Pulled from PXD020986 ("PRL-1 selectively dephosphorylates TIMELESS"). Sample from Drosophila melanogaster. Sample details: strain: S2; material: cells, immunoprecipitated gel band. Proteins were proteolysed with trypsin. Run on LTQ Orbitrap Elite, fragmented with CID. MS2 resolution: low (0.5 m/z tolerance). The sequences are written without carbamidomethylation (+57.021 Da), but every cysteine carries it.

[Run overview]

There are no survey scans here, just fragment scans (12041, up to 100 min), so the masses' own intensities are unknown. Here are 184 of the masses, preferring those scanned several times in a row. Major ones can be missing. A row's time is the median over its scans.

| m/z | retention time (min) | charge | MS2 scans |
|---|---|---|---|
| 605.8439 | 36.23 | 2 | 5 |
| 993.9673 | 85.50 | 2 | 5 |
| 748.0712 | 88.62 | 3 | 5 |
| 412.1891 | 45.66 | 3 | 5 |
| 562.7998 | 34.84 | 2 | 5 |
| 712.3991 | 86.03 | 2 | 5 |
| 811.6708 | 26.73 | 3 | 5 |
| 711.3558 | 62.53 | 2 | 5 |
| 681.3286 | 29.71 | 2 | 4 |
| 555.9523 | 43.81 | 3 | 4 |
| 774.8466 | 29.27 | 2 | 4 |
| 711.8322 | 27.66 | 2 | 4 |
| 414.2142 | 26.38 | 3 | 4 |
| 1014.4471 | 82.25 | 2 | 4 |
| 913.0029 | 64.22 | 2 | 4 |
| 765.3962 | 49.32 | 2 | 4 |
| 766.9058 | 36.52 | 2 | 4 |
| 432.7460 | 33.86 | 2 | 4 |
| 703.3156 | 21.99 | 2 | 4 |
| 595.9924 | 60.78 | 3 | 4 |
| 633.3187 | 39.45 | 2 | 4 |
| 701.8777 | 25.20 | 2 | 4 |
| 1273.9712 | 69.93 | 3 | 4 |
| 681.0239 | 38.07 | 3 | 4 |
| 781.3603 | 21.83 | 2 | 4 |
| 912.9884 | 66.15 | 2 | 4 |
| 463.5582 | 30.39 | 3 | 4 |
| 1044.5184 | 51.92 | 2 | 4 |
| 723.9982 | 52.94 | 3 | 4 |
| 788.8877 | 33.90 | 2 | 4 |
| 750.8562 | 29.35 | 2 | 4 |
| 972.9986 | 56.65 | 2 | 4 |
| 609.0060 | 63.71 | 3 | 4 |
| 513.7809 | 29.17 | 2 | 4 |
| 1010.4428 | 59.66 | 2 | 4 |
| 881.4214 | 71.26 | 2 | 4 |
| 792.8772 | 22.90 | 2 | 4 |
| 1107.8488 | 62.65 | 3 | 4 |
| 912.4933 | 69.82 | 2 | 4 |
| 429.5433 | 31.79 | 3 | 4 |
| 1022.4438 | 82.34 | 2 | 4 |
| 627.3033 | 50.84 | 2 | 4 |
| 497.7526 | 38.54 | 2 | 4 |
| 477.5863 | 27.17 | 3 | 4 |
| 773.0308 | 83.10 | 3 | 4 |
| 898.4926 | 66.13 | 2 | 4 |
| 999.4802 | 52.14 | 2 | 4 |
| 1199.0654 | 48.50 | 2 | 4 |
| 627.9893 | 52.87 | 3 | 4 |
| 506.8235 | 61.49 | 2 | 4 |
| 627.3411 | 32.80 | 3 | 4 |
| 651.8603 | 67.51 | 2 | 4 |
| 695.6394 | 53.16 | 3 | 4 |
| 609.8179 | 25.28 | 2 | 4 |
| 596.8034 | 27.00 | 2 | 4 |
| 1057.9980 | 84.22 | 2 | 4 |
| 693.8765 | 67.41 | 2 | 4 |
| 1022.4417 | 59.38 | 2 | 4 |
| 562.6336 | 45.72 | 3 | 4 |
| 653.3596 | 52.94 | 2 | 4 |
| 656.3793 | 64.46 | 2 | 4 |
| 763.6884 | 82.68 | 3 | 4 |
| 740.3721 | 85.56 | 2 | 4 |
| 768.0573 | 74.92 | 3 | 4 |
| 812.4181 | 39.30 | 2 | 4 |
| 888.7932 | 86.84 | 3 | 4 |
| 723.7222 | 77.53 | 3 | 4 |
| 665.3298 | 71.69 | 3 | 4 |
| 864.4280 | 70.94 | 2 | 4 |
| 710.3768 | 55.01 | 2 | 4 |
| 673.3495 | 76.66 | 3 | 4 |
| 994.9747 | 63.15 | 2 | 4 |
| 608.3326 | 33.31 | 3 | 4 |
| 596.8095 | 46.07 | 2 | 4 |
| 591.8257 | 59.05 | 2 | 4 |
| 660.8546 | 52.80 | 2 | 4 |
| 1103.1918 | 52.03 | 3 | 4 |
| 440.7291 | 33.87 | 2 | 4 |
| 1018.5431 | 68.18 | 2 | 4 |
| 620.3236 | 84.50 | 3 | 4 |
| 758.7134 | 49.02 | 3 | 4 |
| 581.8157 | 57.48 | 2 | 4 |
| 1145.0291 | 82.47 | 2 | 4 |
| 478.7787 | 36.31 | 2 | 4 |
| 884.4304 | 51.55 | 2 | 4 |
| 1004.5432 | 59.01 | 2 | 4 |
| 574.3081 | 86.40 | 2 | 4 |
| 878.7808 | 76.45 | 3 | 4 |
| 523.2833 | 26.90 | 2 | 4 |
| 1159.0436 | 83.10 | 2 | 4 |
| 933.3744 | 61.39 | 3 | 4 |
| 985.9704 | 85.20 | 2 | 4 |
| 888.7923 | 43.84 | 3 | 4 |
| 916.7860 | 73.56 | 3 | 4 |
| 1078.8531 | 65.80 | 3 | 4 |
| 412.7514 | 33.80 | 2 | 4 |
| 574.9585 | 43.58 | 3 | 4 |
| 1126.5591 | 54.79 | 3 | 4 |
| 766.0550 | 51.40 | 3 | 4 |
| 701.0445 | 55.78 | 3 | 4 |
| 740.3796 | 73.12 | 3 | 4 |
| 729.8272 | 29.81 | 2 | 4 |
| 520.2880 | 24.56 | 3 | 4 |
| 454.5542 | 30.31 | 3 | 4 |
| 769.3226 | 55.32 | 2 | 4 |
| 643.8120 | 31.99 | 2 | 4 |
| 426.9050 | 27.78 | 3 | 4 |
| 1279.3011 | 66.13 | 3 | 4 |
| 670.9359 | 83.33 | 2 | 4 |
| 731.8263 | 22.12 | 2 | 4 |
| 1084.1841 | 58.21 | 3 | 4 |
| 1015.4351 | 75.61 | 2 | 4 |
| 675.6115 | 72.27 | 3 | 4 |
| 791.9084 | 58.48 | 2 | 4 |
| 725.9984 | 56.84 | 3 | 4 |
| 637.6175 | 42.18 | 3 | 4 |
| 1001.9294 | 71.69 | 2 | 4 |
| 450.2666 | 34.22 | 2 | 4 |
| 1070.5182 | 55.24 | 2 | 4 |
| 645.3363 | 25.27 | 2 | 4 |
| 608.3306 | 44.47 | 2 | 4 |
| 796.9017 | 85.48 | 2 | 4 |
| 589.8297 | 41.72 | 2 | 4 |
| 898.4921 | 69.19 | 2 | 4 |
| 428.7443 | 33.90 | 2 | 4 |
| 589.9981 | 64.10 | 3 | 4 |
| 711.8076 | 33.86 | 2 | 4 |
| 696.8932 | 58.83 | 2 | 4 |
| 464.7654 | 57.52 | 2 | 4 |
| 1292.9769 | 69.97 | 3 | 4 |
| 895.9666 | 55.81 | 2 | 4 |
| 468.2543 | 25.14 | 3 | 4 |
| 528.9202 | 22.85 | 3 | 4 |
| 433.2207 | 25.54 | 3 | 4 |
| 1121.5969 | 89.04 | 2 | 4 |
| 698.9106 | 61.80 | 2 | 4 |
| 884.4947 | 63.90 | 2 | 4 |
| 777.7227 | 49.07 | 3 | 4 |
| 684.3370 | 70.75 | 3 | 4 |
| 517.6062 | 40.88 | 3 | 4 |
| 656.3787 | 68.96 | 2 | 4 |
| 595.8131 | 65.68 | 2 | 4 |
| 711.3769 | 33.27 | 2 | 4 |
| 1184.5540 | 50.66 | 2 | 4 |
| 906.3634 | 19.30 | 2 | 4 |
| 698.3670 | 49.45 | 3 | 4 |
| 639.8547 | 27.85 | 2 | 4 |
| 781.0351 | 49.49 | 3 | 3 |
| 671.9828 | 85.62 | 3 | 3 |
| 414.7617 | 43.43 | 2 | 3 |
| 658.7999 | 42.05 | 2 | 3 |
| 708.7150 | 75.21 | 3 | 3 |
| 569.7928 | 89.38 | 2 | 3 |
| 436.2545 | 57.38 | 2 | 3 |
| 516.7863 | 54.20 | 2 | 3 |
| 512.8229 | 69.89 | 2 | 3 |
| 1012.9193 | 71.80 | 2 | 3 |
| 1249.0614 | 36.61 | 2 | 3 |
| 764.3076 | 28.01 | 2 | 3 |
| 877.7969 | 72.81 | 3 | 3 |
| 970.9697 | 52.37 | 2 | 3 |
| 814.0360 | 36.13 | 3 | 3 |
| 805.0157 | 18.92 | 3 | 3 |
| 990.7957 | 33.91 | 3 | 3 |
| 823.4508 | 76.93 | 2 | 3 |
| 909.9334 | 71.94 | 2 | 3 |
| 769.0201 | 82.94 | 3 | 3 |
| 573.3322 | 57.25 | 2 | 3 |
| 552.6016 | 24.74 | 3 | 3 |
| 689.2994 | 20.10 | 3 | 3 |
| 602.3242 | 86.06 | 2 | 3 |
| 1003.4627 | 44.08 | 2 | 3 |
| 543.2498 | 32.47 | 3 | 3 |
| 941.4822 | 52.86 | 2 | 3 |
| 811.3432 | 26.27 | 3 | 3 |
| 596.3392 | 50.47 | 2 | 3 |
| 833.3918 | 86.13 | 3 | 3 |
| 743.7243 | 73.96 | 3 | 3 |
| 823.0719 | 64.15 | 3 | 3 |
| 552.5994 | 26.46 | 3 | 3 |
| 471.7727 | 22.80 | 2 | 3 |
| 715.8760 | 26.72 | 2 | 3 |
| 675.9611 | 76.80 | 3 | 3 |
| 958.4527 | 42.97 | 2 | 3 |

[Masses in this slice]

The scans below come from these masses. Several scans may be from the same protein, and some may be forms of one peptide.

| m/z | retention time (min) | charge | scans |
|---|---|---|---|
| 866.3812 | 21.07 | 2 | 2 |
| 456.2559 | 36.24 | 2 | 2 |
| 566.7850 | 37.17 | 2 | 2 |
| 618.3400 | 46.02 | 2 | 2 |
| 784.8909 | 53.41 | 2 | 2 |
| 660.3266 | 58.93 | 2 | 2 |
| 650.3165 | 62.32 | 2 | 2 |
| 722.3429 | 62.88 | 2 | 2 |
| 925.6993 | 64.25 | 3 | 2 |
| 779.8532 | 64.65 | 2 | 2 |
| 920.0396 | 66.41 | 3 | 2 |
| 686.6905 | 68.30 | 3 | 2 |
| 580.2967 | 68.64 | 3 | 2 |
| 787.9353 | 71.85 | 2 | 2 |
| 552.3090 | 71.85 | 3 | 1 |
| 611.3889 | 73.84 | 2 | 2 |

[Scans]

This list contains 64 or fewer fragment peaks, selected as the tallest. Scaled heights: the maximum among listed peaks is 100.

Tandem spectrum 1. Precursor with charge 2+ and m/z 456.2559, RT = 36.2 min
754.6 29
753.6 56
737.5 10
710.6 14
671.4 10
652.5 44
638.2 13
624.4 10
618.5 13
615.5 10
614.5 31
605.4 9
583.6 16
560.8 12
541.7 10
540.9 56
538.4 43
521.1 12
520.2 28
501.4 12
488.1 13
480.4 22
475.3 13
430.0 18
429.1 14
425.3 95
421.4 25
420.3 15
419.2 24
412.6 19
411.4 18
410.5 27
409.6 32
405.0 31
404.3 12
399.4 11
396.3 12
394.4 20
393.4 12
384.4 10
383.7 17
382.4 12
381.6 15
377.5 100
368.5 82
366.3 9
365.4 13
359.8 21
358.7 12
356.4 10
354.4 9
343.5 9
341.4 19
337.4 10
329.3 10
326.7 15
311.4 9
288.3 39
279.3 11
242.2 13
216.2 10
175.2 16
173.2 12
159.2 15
Explained peaks:
* 175.2 = y1 +R
* 288.3 = y2 +L
* 425.3 = y3 +H
* 538.4 = y4 +L
* 652.5 = y5 +N
* 753.6 = y6 +T
* 377.5 = y6^2
* 159.2 = b2 +SA
* 624.4 = b6
* 737.5 = b7 +L
* 242.2 = b3-H2O
* 754.6 = y6+i
Call: SATNLHLR
P(correct): 99%

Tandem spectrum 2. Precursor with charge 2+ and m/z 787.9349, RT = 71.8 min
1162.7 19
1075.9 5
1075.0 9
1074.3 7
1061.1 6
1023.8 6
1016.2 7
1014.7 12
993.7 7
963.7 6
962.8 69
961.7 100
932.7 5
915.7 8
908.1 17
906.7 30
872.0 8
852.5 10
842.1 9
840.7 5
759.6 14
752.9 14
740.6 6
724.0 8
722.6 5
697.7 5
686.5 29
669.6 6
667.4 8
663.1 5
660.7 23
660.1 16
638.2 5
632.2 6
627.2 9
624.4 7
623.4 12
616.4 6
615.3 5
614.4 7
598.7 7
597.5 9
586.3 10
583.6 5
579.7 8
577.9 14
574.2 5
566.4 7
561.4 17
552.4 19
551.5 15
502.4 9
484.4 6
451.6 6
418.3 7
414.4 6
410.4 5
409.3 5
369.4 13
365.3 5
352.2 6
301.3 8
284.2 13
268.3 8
Explained peaks:
* 552.4 = y4
* 623.4 = y5 +A
* 961.7 = y8 +PQL
* 1075.0 = y9 +L
* 638.2 = y11^2 +LS
* 301.3 = b2 +WN
* 414.4 = b3 +L
* 614.4 = b5 +SL
* 1023.8 = b9
* 284.2 = b2-NH3
* 484.4 = b4-NH3
* 597.5 = b5-NH3
* 586.3 = a5
* 962.8 = y8+i
* 1075.9 = y9+i
Call: WNLSLPQLATLYR
P(correct): 99%

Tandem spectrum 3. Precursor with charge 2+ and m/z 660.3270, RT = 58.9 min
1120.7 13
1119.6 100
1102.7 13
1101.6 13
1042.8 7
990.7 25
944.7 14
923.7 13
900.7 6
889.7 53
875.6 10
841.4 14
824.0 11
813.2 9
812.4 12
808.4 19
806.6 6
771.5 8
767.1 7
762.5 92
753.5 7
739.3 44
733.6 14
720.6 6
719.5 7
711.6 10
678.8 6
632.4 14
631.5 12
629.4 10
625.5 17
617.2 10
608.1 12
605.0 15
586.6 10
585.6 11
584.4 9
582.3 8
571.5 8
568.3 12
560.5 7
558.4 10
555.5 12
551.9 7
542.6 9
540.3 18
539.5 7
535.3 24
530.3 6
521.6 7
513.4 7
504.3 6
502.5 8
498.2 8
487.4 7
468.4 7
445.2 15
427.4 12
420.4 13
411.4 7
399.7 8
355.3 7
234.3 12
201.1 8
Explained peaks:
* 234.3 = y2 +SK
* 420.4 = y3 +W
* 535.3 = y4 +D
* 762.5 = y6 +LN
* 875.6 = y7 +L
* 990.7 = y8 +D
* 1119.6 = y9 +E
* 560.5 = y9^2
* 201.1 = b2 +TV
* 445.2 = b4 +ED
* 558.4 = b5 +L
* 900.7 = b8 +LND
* 632.4 = y5-NH3
* 1101.6 = y9-H2O
* 427.4 = b4-H2O
* 540.3 = b5-H2O
* 530.3 = a5
* 1120.7 = y9+i
Call: TVEDLLNDWSK
P(correct): 99%

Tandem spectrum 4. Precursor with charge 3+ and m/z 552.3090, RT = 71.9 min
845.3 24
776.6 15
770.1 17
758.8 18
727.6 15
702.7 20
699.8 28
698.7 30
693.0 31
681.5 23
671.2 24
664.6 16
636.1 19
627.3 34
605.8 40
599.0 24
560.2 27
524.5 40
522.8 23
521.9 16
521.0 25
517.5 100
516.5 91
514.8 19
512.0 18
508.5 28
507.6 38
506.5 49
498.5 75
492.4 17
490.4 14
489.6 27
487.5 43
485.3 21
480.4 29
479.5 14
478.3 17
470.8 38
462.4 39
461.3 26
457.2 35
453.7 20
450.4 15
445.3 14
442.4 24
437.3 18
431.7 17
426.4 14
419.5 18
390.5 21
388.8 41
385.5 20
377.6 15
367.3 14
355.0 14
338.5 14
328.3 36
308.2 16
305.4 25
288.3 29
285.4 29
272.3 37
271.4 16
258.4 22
Explained peaks:
* 272.3 = y2 +PR
* 385.5 = y3 +L
* 498.5 = y4 +L
* 506.5 = y9^2
* 514.8 = b9^2
* 636.1 = b11^2 +EL
* 367.3 = y3-H2O
* 627.3 = y5 or y11^2
Call: TYHELTVLAELLPR
P(correct): 35%

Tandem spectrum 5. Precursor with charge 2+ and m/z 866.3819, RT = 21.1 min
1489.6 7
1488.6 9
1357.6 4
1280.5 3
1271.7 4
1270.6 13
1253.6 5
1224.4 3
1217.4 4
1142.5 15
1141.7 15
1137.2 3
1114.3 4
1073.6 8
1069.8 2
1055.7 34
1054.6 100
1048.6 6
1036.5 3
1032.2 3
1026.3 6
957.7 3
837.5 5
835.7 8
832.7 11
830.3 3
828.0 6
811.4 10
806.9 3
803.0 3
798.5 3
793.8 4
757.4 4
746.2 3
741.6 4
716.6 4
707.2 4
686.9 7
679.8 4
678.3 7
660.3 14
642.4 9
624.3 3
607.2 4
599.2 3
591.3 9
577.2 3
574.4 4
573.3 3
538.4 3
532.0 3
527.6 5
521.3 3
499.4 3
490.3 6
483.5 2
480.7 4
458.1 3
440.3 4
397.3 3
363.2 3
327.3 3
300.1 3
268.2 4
Explained peaks:
* 957.7 = y8
* 1054.6 = y9 +P
* 1141.7 = y10 +S
* 1270.6 = y11 +E
* 1357.6 = y12 +S
* 591.3 = b6
* 678.3 = b7 +S
* 1217.4 = b12
* 1488.6 = b14 +K[Formyl]D
* 1036.5 = y9-H2O
* 1253.6 = y11-NH3
* 300.1 = b3-H2O
* 573.3 = b6-H2O
* 660.3 = b7-H2O
* 757.4 = b8-H2O
* 1055.7 = y9+i
* 1271.7 = y11+i
* 1489.6 = b14+i
Call: TTDGSESPPDTEK[Formyl]DPK
P(correct): 85%

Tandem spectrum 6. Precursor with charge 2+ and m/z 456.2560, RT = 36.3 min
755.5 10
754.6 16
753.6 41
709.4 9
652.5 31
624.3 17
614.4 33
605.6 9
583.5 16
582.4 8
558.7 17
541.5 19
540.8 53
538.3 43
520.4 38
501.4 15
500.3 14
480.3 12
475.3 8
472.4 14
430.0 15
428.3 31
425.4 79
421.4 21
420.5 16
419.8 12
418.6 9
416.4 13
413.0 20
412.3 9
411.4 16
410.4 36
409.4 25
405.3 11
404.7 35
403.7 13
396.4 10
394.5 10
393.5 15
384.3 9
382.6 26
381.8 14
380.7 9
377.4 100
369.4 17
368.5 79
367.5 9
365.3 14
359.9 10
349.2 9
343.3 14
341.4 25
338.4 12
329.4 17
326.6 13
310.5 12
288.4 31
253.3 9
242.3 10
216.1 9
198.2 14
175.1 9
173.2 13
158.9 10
The same precursor as scan 1 and at about the same time. Recurring here: that scan's b6, y1, y2, y3, y4, y5, y6 and y6^2.
Explained peaks:
* 175.1 = y1 +R
* 288.4 = y2 +L
* 425.4 = y3 +H
* 538.3 = y4 +L
* 652.5 = y5 +N
* 753.6 = y6 +T
* 377.4 = y6^2
* 413.0 = y7^2 +A
* 624.3 = b6
* 242.3 = b3-H2O
* 754.6 = y6+i
Call: SATNLHLR
P(correct): 99%

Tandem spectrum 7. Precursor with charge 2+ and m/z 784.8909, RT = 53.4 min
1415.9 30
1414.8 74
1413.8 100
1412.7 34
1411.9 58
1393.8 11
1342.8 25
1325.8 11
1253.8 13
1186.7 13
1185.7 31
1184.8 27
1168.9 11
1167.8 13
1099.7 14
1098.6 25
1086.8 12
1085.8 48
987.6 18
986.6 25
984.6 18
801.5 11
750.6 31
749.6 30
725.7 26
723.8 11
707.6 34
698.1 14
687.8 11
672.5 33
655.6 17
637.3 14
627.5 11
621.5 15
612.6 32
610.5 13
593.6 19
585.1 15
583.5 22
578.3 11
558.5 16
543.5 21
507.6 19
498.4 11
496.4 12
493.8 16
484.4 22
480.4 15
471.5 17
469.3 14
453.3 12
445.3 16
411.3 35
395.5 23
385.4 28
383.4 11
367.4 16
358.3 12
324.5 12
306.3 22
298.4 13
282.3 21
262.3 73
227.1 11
Explained peaks: -
Call: unidentified

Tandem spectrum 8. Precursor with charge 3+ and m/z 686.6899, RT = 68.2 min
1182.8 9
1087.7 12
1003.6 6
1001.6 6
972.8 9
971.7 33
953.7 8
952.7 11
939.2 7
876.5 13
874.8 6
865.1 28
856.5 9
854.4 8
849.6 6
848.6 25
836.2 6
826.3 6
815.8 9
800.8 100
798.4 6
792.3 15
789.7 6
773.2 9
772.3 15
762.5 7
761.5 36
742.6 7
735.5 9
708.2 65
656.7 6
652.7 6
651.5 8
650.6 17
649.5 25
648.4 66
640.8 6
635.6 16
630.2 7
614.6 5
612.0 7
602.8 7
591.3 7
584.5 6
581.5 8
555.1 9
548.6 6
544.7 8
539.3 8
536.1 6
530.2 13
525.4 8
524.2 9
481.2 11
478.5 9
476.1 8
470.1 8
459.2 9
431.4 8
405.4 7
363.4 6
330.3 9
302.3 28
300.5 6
Explained peaks:
* 648.4 = y5
* 761.5 = y6 +I
* 876.5 = y7 +D
* 1087.7 = y9 +NP
* 544.7 = y9^2
* 742.6 = y13^2
* 826.3 = b15^2
* 854.4 = b8-H2O
Call: NAEEMSPIVNPDILQFIK
P(correct): 75%

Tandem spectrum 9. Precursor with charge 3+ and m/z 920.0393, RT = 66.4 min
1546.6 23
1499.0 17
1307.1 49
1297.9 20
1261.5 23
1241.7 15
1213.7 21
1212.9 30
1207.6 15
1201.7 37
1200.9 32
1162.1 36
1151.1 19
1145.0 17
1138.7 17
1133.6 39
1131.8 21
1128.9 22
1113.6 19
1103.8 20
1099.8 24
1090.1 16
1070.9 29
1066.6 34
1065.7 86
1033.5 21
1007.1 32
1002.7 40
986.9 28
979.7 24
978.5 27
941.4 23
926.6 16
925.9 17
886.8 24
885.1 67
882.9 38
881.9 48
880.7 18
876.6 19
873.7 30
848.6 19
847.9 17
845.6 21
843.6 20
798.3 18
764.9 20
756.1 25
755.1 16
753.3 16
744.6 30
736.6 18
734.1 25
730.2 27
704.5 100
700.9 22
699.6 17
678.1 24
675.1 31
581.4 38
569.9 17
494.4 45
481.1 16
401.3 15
Explained peaks:
* 494.4 = y4
* 744.6 = y6 +YS
* 978.5 = y8 +SF
* 1065.7 = y9 +S
* 1212.9 = y10 +F
* 845.6 = y15^2
* 1546.6 = b15
* 678.1 = b13-H2O^2
* 764.9 = b15-H2O^2
* 881.9 = b17-H2O^2
* 581.4 = y5 or b5
* 1297.9 = b24-H2O^2 or y24^2
* 1066.6 = y9+i
* 1213.7 = y10+i
Call: YTDSNGNSDDMDGSSFSSFYSSFIK
P(correct): 90%

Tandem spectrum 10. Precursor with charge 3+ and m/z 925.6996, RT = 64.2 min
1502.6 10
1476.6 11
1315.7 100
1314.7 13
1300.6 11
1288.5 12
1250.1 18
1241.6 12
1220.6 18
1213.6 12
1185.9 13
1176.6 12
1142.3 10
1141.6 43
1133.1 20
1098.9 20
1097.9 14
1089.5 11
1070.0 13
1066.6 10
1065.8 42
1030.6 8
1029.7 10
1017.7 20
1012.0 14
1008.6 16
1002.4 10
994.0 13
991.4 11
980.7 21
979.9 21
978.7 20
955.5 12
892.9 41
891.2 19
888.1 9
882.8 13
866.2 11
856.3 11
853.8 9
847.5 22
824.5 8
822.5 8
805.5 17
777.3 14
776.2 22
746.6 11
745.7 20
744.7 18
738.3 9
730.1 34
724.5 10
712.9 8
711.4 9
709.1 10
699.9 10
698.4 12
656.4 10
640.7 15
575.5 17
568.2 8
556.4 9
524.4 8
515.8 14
Explained peaks:
* 744.7 = y6
* 978.7 = y8 +SF
* 1065.8 = y9 +S
* 853.8 = y15^2
* 1012.0 = y18^2 +SDD
* 955.5 = b9
* 1476.6 = b14
* 856.3 = b16^2 +SF
* 1141.6 = b21^2
* 822.5 = b8-H2O
* 730.1 = b14-H2O^2
* 1097.9 = y20^2 or b20^2
* 1066.6 = y9+i
Call: YTDSN[Deamidated]GNSDDM[Oxidation]DGSSFSSFYSSFIK
P(correct): 20%
Also possible: YTDSNGN[Deamidated]SDDM[Oxidation]DGSSFSSFYSSFIK, 10%

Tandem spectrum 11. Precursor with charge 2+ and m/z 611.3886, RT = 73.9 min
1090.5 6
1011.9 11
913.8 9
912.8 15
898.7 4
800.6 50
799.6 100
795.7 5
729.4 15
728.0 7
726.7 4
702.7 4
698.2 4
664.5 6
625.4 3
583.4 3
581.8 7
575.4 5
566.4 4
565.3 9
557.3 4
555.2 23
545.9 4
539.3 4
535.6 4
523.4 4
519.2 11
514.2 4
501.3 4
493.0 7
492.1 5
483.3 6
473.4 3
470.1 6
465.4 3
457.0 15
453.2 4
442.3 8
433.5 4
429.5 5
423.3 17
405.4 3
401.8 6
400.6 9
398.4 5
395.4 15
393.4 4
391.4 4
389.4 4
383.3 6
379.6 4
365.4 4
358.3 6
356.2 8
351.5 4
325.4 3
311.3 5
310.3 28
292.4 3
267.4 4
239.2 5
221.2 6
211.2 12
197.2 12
Explained peaks:
* 442.3 = y4
* 702.7 = y6 +FL
* 799.6 = y7 +P
* 400.6 = y7^2
* 912.8 = y8 +L
* 457.0 = y8^2
* 1011.9 = y9 +V
* 555.2 = y10^2 +P
* 211.2 = b2 +LP
* 310.3 = b3 +V
* 423.3 = b4 +L
* 292.4 = b3-H2O
* 405.4 = b4-H2O
* 395.4 = a4
* 800.6 = y7+i
* 913.8 = y8+i
Call: LPVLPFLGIPR
P(correct): 99%

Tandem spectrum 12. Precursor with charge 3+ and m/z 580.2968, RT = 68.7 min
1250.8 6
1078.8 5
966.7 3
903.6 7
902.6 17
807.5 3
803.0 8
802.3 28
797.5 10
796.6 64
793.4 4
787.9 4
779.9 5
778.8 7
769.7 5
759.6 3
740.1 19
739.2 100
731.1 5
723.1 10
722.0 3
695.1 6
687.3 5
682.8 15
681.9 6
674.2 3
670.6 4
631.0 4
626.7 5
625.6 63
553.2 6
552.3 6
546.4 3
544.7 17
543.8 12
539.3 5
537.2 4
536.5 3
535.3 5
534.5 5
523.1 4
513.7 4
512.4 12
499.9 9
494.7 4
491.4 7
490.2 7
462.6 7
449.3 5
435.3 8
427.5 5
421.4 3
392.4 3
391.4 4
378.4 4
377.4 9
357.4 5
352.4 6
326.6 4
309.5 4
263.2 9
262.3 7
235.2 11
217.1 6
Explained peaks:
* 262.3 = y2 +DK
* 512.4 = y4 +LH
* 902.6 = y7 +YNL
* 543.8 = y9^2 +AI
* 681.9 = y11^2 +IY
* 739.2 = y12^2 +N
* 796.6 = y13^2 +D
* 263.2 = b2 +FD
* 377.4 = b3 +N
* 490.2 = b4 +I
* 235.2 = a2
* 625.6 = y5 or y10^2
* 903.6 = y7+i
Call: FDNIYAIYNLLHDK
P(correct): 99%

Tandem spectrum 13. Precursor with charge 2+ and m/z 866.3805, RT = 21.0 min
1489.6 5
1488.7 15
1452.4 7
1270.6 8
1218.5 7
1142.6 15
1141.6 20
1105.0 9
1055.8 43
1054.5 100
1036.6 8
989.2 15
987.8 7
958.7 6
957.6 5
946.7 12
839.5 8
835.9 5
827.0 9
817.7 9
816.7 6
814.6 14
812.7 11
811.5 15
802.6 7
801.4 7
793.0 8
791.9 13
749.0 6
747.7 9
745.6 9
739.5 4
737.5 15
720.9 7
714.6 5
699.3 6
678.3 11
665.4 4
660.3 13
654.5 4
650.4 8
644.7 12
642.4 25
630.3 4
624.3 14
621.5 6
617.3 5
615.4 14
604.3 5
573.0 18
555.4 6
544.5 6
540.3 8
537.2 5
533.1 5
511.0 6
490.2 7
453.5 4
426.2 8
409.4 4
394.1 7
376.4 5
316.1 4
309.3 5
Same precursor as scan 5 and at about the same time. Shared peaks include that scan's b7, b14, y8, y9, y10 and y11.
Explained peaks:
* 745.6 = y6
* 957.6 = y8 +PD
* 1054.5 = y9 +P
* 1141.6 = y10 +S
* 1270.6 = y11 +E
* 678.3 = b7
* 1488.7 = b14
* 1036.6 = y9-H2O
* 660.3 = b7-H2O
* 650.4 = a7
* 1142.6 = y10+i
* 1489.6 = b14+i
Call: TTDGSESPPDTEK[Formyl]DPK
P(correct): 70%
Also possible: TTDGSESPPDT[Formyl]EKDPK, 15%

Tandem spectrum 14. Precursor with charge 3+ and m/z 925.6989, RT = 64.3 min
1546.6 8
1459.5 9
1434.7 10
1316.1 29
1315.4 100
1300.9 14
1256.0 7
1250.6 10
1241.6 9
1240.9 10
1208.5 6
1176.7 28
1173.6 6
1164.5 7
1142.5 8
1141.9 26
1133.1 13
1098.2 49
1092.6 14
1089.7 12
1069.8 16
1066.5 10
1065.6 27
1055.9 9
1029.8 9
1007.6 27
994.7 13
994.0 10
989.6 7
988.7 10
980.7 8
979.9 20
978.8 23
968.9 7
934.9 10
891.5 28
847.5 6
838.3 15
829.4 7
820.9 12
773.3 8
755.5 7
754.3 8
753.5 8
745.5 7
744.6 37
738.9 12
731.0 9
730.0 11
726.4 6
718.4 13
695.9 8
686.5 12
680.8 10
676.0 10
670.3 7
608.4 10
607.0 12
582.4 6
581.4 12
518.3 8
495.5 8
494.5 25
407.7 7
Compared with scan 9, the neutral mass is about 16.98 Da heavier. Recurring here: scan 9's y4, y6, y8 and y9.
Explained peaks:
* 494.5 = y4
* 581.4 = y5 +S
* 744.6 = y6 +Y
* 891.5 = y7 +F
* 978.8 = y8 +S
* 1065.6 = y9 +S
* 607.0 = y10^2 +F
* 968.9 = y17^2
* 1256.0 = y23^2
* 753.5 = b7
* 738.9 = b14^2
* 1098.2 = b20^2
* 1315.4 = b24^2
* 726.4 = y6-H2O
* 686.5 = b13-H2O^2
* 730.0 = b14-H2O^2
* 773.3 = b15-H2O^2
* 1007.6 = b19-H2O^2
* 495.5 = y4+i
* 745.5 = y6+i
* 1066.5 = y9+i
Call: YTDSN[Deamidated]GNSDDM[Oxidation]DGSSFSSFYSSFIK
P(correct): 85%
Also possible: YTDSNGN[Deamidated]SDDM[Oxidation]DGSSFSSFYSSFIK, 10%

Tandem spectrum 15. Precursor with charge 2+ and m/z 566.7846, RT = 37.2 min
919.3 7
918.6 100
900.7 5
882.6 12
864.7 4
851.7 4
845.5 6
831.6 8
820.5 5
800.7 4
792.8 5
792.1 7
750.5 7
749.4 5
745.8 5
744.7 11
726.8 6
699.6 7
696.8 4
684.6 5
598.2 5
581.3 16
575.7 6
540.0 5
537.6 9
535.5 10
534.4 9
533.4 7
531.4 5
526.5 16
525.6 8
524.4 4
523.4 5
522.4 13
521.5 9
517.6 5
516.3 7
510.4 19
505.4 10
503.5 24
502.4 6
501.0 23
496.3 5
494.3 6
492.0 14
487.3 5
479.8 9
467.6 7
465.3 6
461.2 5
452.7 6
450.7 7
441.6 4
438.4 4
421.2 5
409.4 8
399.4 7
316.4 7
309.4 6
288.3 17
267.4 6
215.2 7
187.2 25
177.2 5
Explained peaks:
* 409.4 = y3 +FSR
* 581.3 = y5 +TA
* 744.7 = y6 +Y
* 831.6 = y7 +S
* 918.6 = y8 +S
* 215.2 = b2 +TI
* 534.4 = b5-H2O
* 187.2 = a2
* 745.8 = y6+i
Call: TISSYTAFSR
P(correct): 95%

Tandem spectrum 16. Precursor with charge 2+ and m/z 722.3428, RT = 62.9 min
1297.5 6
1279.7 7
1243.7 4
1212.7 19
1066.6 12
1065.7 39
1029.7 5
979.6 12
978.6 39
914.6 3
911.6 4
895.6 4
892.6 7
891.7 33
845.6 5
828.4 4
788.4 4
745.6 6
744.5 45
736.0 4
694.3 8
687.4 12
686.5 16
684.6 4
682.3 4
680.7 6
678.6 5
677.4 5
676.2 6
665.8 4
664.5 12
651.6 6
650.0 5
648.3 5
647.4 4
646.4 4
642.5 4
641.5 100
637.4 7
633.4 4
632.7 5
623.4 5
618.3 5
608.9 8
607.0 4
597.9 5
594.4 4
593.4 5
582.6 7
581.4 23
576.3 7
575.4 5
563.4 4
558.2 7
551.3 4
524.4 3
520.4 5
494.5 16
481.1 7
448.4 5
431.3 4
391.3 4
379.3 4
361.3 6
Compared with scan 9, the neutral mass is about 1314.43 Da lighter. Shared peaks include scan 9's y4, y6, y8, y9 and y10.
Explained peaks:
* 494.5 = y4
* 581.4 = y5 +S
* 744.5 = y6 +Y
* 891.7 = y7 +F
* 978.6 = y8 +S
* 1065.7 = y9 +S
* 1212.7 = y10 +F
* 379.3 = b4
* 563.4 = y5-H2O
* 641.5 = y11-H2O^2
* 361.3 = b4-H2O
* 448.4 = b5-H2O
* 682.3 = b7-H2O
* 1279.7 = b12-H2O
* 745.6 = y6+i
* 892.6 = y7+i
* 979.6 = y8+i
* 1066.6 = y9+i
Call: GSSFSSFYSSFIK
P(correct): 99%

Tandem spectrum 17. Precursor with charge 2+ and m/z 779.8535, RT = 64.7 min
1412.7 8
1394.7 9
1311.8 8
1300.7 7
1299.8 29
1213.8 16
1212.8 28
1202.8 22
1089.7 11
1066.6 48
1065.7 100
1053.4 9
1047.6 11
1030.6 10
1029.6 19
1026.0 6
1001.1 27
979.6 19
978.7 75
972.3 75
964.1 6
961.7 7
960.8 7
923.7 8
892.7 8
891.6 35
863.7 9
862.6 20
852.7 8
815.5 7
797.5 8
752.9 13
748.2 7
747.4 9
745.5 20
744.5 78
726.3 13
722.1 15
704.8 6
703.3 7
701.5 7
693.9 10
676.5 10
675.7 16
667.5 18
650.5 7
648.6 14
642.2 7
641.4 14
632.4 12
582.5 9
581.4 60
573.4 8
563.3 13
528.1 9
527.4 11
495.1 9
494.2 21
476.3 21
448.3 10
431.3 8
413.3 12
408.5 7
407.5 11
Against scan 16, this peptide measures about 115.02 Da heavier. Recurring here: scan 16's y6, y7, y8, y9 and y10.
Explained peaks:
* 407.5 = y3 +FIK
* 744.5 = y6 +YSS
* 891.6 = y7 +F
* 978.7 = y8 +S
* 1065.7 = y9 +S
* 1212.8 = y10 +F
* 815.5 = b8
* 1412.7 = b13
* 961.7 = y8-NH3
* 476.3 = b5-H2O
* 563.3 = b6-H2O
* 797.5 = b8-H2O
* 1394.7 = b13-H2O
* 494.2 = b5 or y4
* 581.4 = b6 or y5
* 1047.6 = b10-H2O or y9-H2O
* 1299.8 = y11 or b12
* 745.5 = y6+i
* 892.7 = y7+i
* 979.6 = y8+i
* 1066.6 = y9+i
* 1213.8 = y10+i
Call: DGSSFSSFYSSFIK
P(correct): 99%

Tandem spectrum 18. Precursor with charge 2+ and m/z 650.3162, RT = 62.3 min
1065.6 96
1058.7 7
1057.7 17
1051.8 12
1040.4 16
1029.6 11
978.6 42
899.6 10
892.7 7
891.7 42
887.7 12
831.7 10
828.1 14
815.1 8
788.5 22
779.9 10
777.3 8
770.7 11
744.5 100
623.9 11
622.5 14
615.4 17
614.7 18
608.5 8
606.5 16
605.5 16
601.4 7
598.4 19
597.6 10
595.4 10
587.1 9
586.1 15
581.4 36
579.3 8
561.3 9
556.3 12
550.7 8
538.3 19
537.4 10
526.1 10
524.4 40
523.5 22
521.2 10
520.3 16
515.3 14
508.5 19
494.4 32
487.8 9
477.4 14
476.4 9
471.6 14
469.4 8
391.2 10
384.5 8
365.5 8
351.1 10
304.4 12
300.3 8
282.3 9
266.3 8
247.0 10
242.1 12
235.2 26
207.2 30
Against scan 16, the neutral mass is about 144.05 Da lighter. Recurring here: scan 16's y4, y5, y6, y7, y8 and y9. Shifted by that mass: scan 16's b4 to 235.2 (b2 here).
Explained peaks:
* 494.4 = y4
* 581.4 = y5 +S
* 744.5 = y6 +Y
* 891.7 = y7 +F
* 978.6 = y8 +S
* 1065.6 = y9 +S
* 235.2 = b2 +SF
* 556.3 = b5 +SSF
* 476.4 = y4-H2O
* 524.4 = y9-H2O^2
* 391.2 = b4-H2O
* 538.3 = b5-H2O
* 207.2 = a2
* 892.7 = y7+i
Call: SFSSFYSSFIK
P(correct): 99%

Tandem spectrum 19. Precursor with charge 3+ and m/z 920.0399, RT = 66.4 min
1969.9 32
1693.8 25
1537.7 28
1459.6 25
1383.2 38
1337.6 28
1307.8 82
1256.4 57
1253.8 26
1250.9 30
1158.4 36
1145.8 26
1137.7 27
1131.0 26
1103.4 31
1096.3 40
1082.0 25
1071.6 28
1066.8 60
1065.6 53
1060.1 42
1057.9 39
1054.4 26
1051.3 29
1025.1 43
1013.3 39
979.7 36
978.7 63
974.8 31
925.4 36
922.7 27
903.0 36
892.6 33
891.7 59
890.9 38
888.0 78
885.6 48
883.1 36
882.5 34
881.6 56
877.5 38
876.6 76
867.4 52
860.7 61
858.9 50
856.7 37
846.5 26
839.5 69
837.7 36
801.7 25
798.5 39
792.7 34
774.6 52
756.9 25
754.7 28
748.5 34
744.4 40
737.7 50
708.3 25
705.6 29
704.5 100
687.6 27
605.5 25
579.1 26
Same precursor as scan 9 and at about the same time. The peaks in common include that scan's y6, y8 and y9.
Explained peaks:
* 744.4 = y6
* 891.7 = y7 +F
* 978.7 = y8 +S
* 1065.6 = y9 +S
* 903.0 = y16^2
* 839.5 = b8
* 1459.6 = b14
* 1693.8 = b16 +SF
* 890.9 = b17^2 +S
* 1137.7 = y21-H2O^2
* 892.6 = y7+i
* 979.7 = y8+i
Call: YTDSNGNSDDMDGSSFSSFYSSFIK
P(correct): 90%

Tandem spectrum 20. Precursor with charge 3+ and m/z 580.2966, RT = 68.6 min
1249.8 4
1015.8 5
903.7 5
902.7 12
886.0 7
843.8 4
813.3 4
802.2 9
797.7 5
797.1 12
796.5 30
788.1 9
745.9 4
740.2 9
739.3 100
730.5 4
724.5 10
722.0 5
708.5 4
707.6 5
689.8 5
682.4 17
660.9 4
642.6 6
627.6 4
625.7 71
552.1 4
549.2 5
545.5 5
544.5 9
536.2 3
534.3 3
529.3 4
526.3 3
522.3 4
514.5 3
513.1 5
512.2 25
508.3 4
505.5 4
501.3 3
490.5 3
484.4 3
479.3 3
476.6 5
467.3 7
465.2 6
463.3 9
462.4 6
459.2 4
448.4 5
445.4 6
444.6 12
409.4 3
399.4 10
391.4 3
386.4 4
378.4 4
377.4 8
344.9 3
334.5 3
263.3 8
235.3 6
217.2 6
Same precursor as scan 12 and at about the same time. Recurring here: scan 12's b2, b3, b4, y4, y7, y11^2, y12^2 and y13^2.
Explained peaks:
* 399.4 = y3 +HDK
* 512.2 = y4 +L
* 902.7 = y7 +YNL
* 1015.8 = y8 +I
* 1249.8 = y10 +YA
* 682.4 = y11^2 +I
* 739.3 = y12^2 +N
* 796.5 = y13^2 +D
* 263.3 = b2 +FD
* 377.4 = b3 +N
* 490.5 = b4 +I
* 724.5 = b6 +YA
* 235.3 = a2
* 625.7 = y10^2 or y5
* 513.1 = y4+i
* 903.7 = y7+i
Call: FDNIYAIYNLLHDK
P(correct): 99%

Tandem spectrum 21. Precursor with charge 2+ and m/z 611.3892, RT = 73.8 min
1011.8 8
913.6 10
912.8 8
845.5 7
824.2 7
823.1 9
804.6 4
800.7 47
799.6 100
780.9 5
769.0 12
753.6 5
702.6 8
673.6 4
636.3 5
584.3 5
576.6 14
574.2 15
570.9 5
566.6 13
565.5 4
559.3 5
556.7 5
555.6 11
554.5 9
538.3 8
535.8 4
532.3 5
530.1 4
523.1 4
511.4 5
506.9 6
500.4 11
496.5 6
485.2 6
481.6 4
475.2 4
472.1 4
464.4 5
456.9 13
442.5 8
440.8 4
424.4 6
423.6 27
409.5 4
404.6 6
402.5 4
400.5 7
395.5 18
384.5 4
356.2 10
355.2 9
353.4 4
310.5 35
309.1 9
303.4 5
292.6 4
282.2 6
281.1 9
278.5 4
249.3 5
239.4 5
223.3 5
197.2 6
The same precursor as scan 11 and at about the same time. The peaks in common include that scan's b4, y4, y6, y7, y7^2, y8, y8^2 and y9.
Explained peaks:
* 442.5 = y4
* 555.6 = y5 +L
* 702.6 = y6 +F
* 799.6 = y7 +P
* 400.5 = y7^2
* 912.8 = y8 +L
* 456.9 = y8^2
* 1011.8 = y9 +V
* 310.5 = b3 +LPV
* 423.6 = b4 +L
* 395.5 = a4
* 556.7 = y5+i
* 800.7 = y7+i
Call: LPVLPFLGIPR
P(correct): 99%

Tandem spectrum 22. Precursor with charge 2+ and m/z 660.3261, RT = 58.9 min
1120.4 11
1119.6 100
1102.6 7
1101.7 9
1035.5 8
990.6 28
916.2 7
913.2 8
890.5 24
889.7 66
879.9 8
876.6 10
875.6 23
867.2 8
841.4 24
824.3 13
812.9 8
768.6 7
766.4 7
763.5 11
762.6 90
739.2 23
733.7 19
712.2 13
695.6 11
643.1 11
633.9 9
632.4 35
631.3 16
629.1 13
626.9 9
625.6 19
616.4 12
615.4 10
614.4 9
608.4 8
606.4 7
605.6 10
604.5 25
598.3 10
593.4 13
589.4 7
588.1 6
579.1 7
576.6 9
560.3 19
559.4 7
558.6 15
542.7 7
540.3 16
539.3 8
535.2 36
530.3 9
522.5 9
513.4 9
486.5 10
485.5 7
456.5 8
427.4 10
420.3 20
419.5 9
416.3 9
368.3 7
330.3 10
The same precursor as scan 3 and at about the same time. The peaks in common include that scan's y3, y4, y6, y7, y8 and y9.
Explained peaks:
* 420.3 = y3 +WSK
* 535.2 = y4 +D
* 762.6 = y6 +LN
* 875.6 = y7 +L
* 990.6 = y8 +D
* 1119.6 = y9 +E
* 330.3 = b3 +TVE
* 632.4 = y5-NH3
* 1101.7 = y9-H2O
* 427.4 = b4-H2O
* 540.3 = b5-H2O
* 768.6 = b7-NH3
* 763.5 = y6+i
* 876.6 = y7+i
* 1120.4 = y9+i
Call: TVEDLLNDWSK
P(correct): 99%

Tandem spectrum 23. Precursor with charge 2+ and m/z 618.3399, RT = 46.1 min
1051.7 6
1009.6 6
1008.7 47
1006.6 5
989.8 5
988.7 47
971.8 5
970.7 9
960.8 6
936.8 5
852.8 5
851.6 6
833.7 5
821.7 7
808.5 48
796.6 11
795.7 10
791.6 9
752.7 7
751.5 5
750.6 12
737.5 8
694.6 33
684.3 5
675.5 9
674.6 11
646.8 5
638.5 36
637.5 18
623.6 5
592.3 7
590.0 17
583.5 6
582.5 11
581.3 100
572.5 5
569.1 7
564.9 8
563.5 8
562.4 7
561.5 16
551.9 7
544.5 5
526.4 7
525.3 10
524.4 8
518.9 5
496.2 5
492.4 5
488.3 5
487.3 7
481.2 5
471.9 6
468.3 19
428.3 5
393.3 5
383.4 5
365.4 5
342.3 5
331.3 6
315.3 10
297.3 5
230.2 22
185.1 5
Explained peaks: -
Call: none found

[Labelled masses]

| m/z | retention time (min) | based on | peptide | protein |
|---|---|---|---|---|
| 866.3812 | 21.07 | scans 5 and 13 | TTDGSESPPDTEK[Formyl]DPK | per |
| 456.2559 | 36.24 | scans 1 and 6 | SATNLHLR | Prp8 |
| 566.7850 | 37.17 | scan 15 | TISSYTAFSR | Prp8 |
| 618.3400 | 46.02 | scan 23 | unlabelled | - |
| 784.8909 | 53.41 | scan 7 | unlabelled | - |
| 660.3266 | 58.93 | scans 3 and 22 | TVEDLLNDWSK | MED14 |
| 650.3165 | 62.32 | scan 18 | SFSSFYSSFIK | per |
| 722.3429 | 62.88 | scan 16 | GSSFSSFYSSFIK | per |
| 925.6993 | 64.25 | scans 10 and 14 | YTDSN[Deamidated]GNSDDM[Oxidation]DGSSFSSFYSSFIK (site uncertain) | per |
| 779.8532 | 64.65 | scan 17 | DGSSFSSFYSSFIK | per |
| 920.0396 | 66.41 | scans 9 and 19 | YTDSNGNSDDMDGSSFSSFYSSFIK | per |
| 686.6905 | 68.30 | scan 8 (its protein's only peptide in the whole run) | NAEEMSPIVNPDILQFIK (uncertain) | cdc16-RA, if the peptide is right (rests on one peptide) |
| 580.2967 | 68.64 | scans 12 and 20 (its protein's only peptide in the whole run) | FDNIYAIYNLLHDK | Sik3 (rests on one peptide) |
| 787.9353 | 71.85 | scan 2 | WNLSLPQLATLYR | Prp8 |
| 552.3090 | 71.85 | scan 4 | TYHELTVLAELLPR (only a guess) | MED14, if the peptide is right |
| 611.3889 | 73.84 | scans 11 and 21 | LPVLPFLGIPR | MED14 |

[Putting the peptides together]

- Scans 1, 2, 6 and 15: 3 peptides of Pre-mRNA-processing-splicing factor 8 (Prp8, A1Z8U0). These scans cover residues 287-299, 1986-1995 and 2139-2146 of its 2396 residues.
- Scans 3, 11, 21 and 22: 2 peptides of Mediator of RNA polymerase II transcription subunit 14 (MED14, Q9W0P8). These scans cover residues 796-806 and 916-926 of its 1553 residues. Scan 4 may belong here too.
- Scans 5, 9, 13, 14, 16, 17, 18 and 19: 5 peptides of Period circadian protein (per, P07663). These scans cover residues 1156-1196 of its 1224 residues. Scan 10 may belong here too.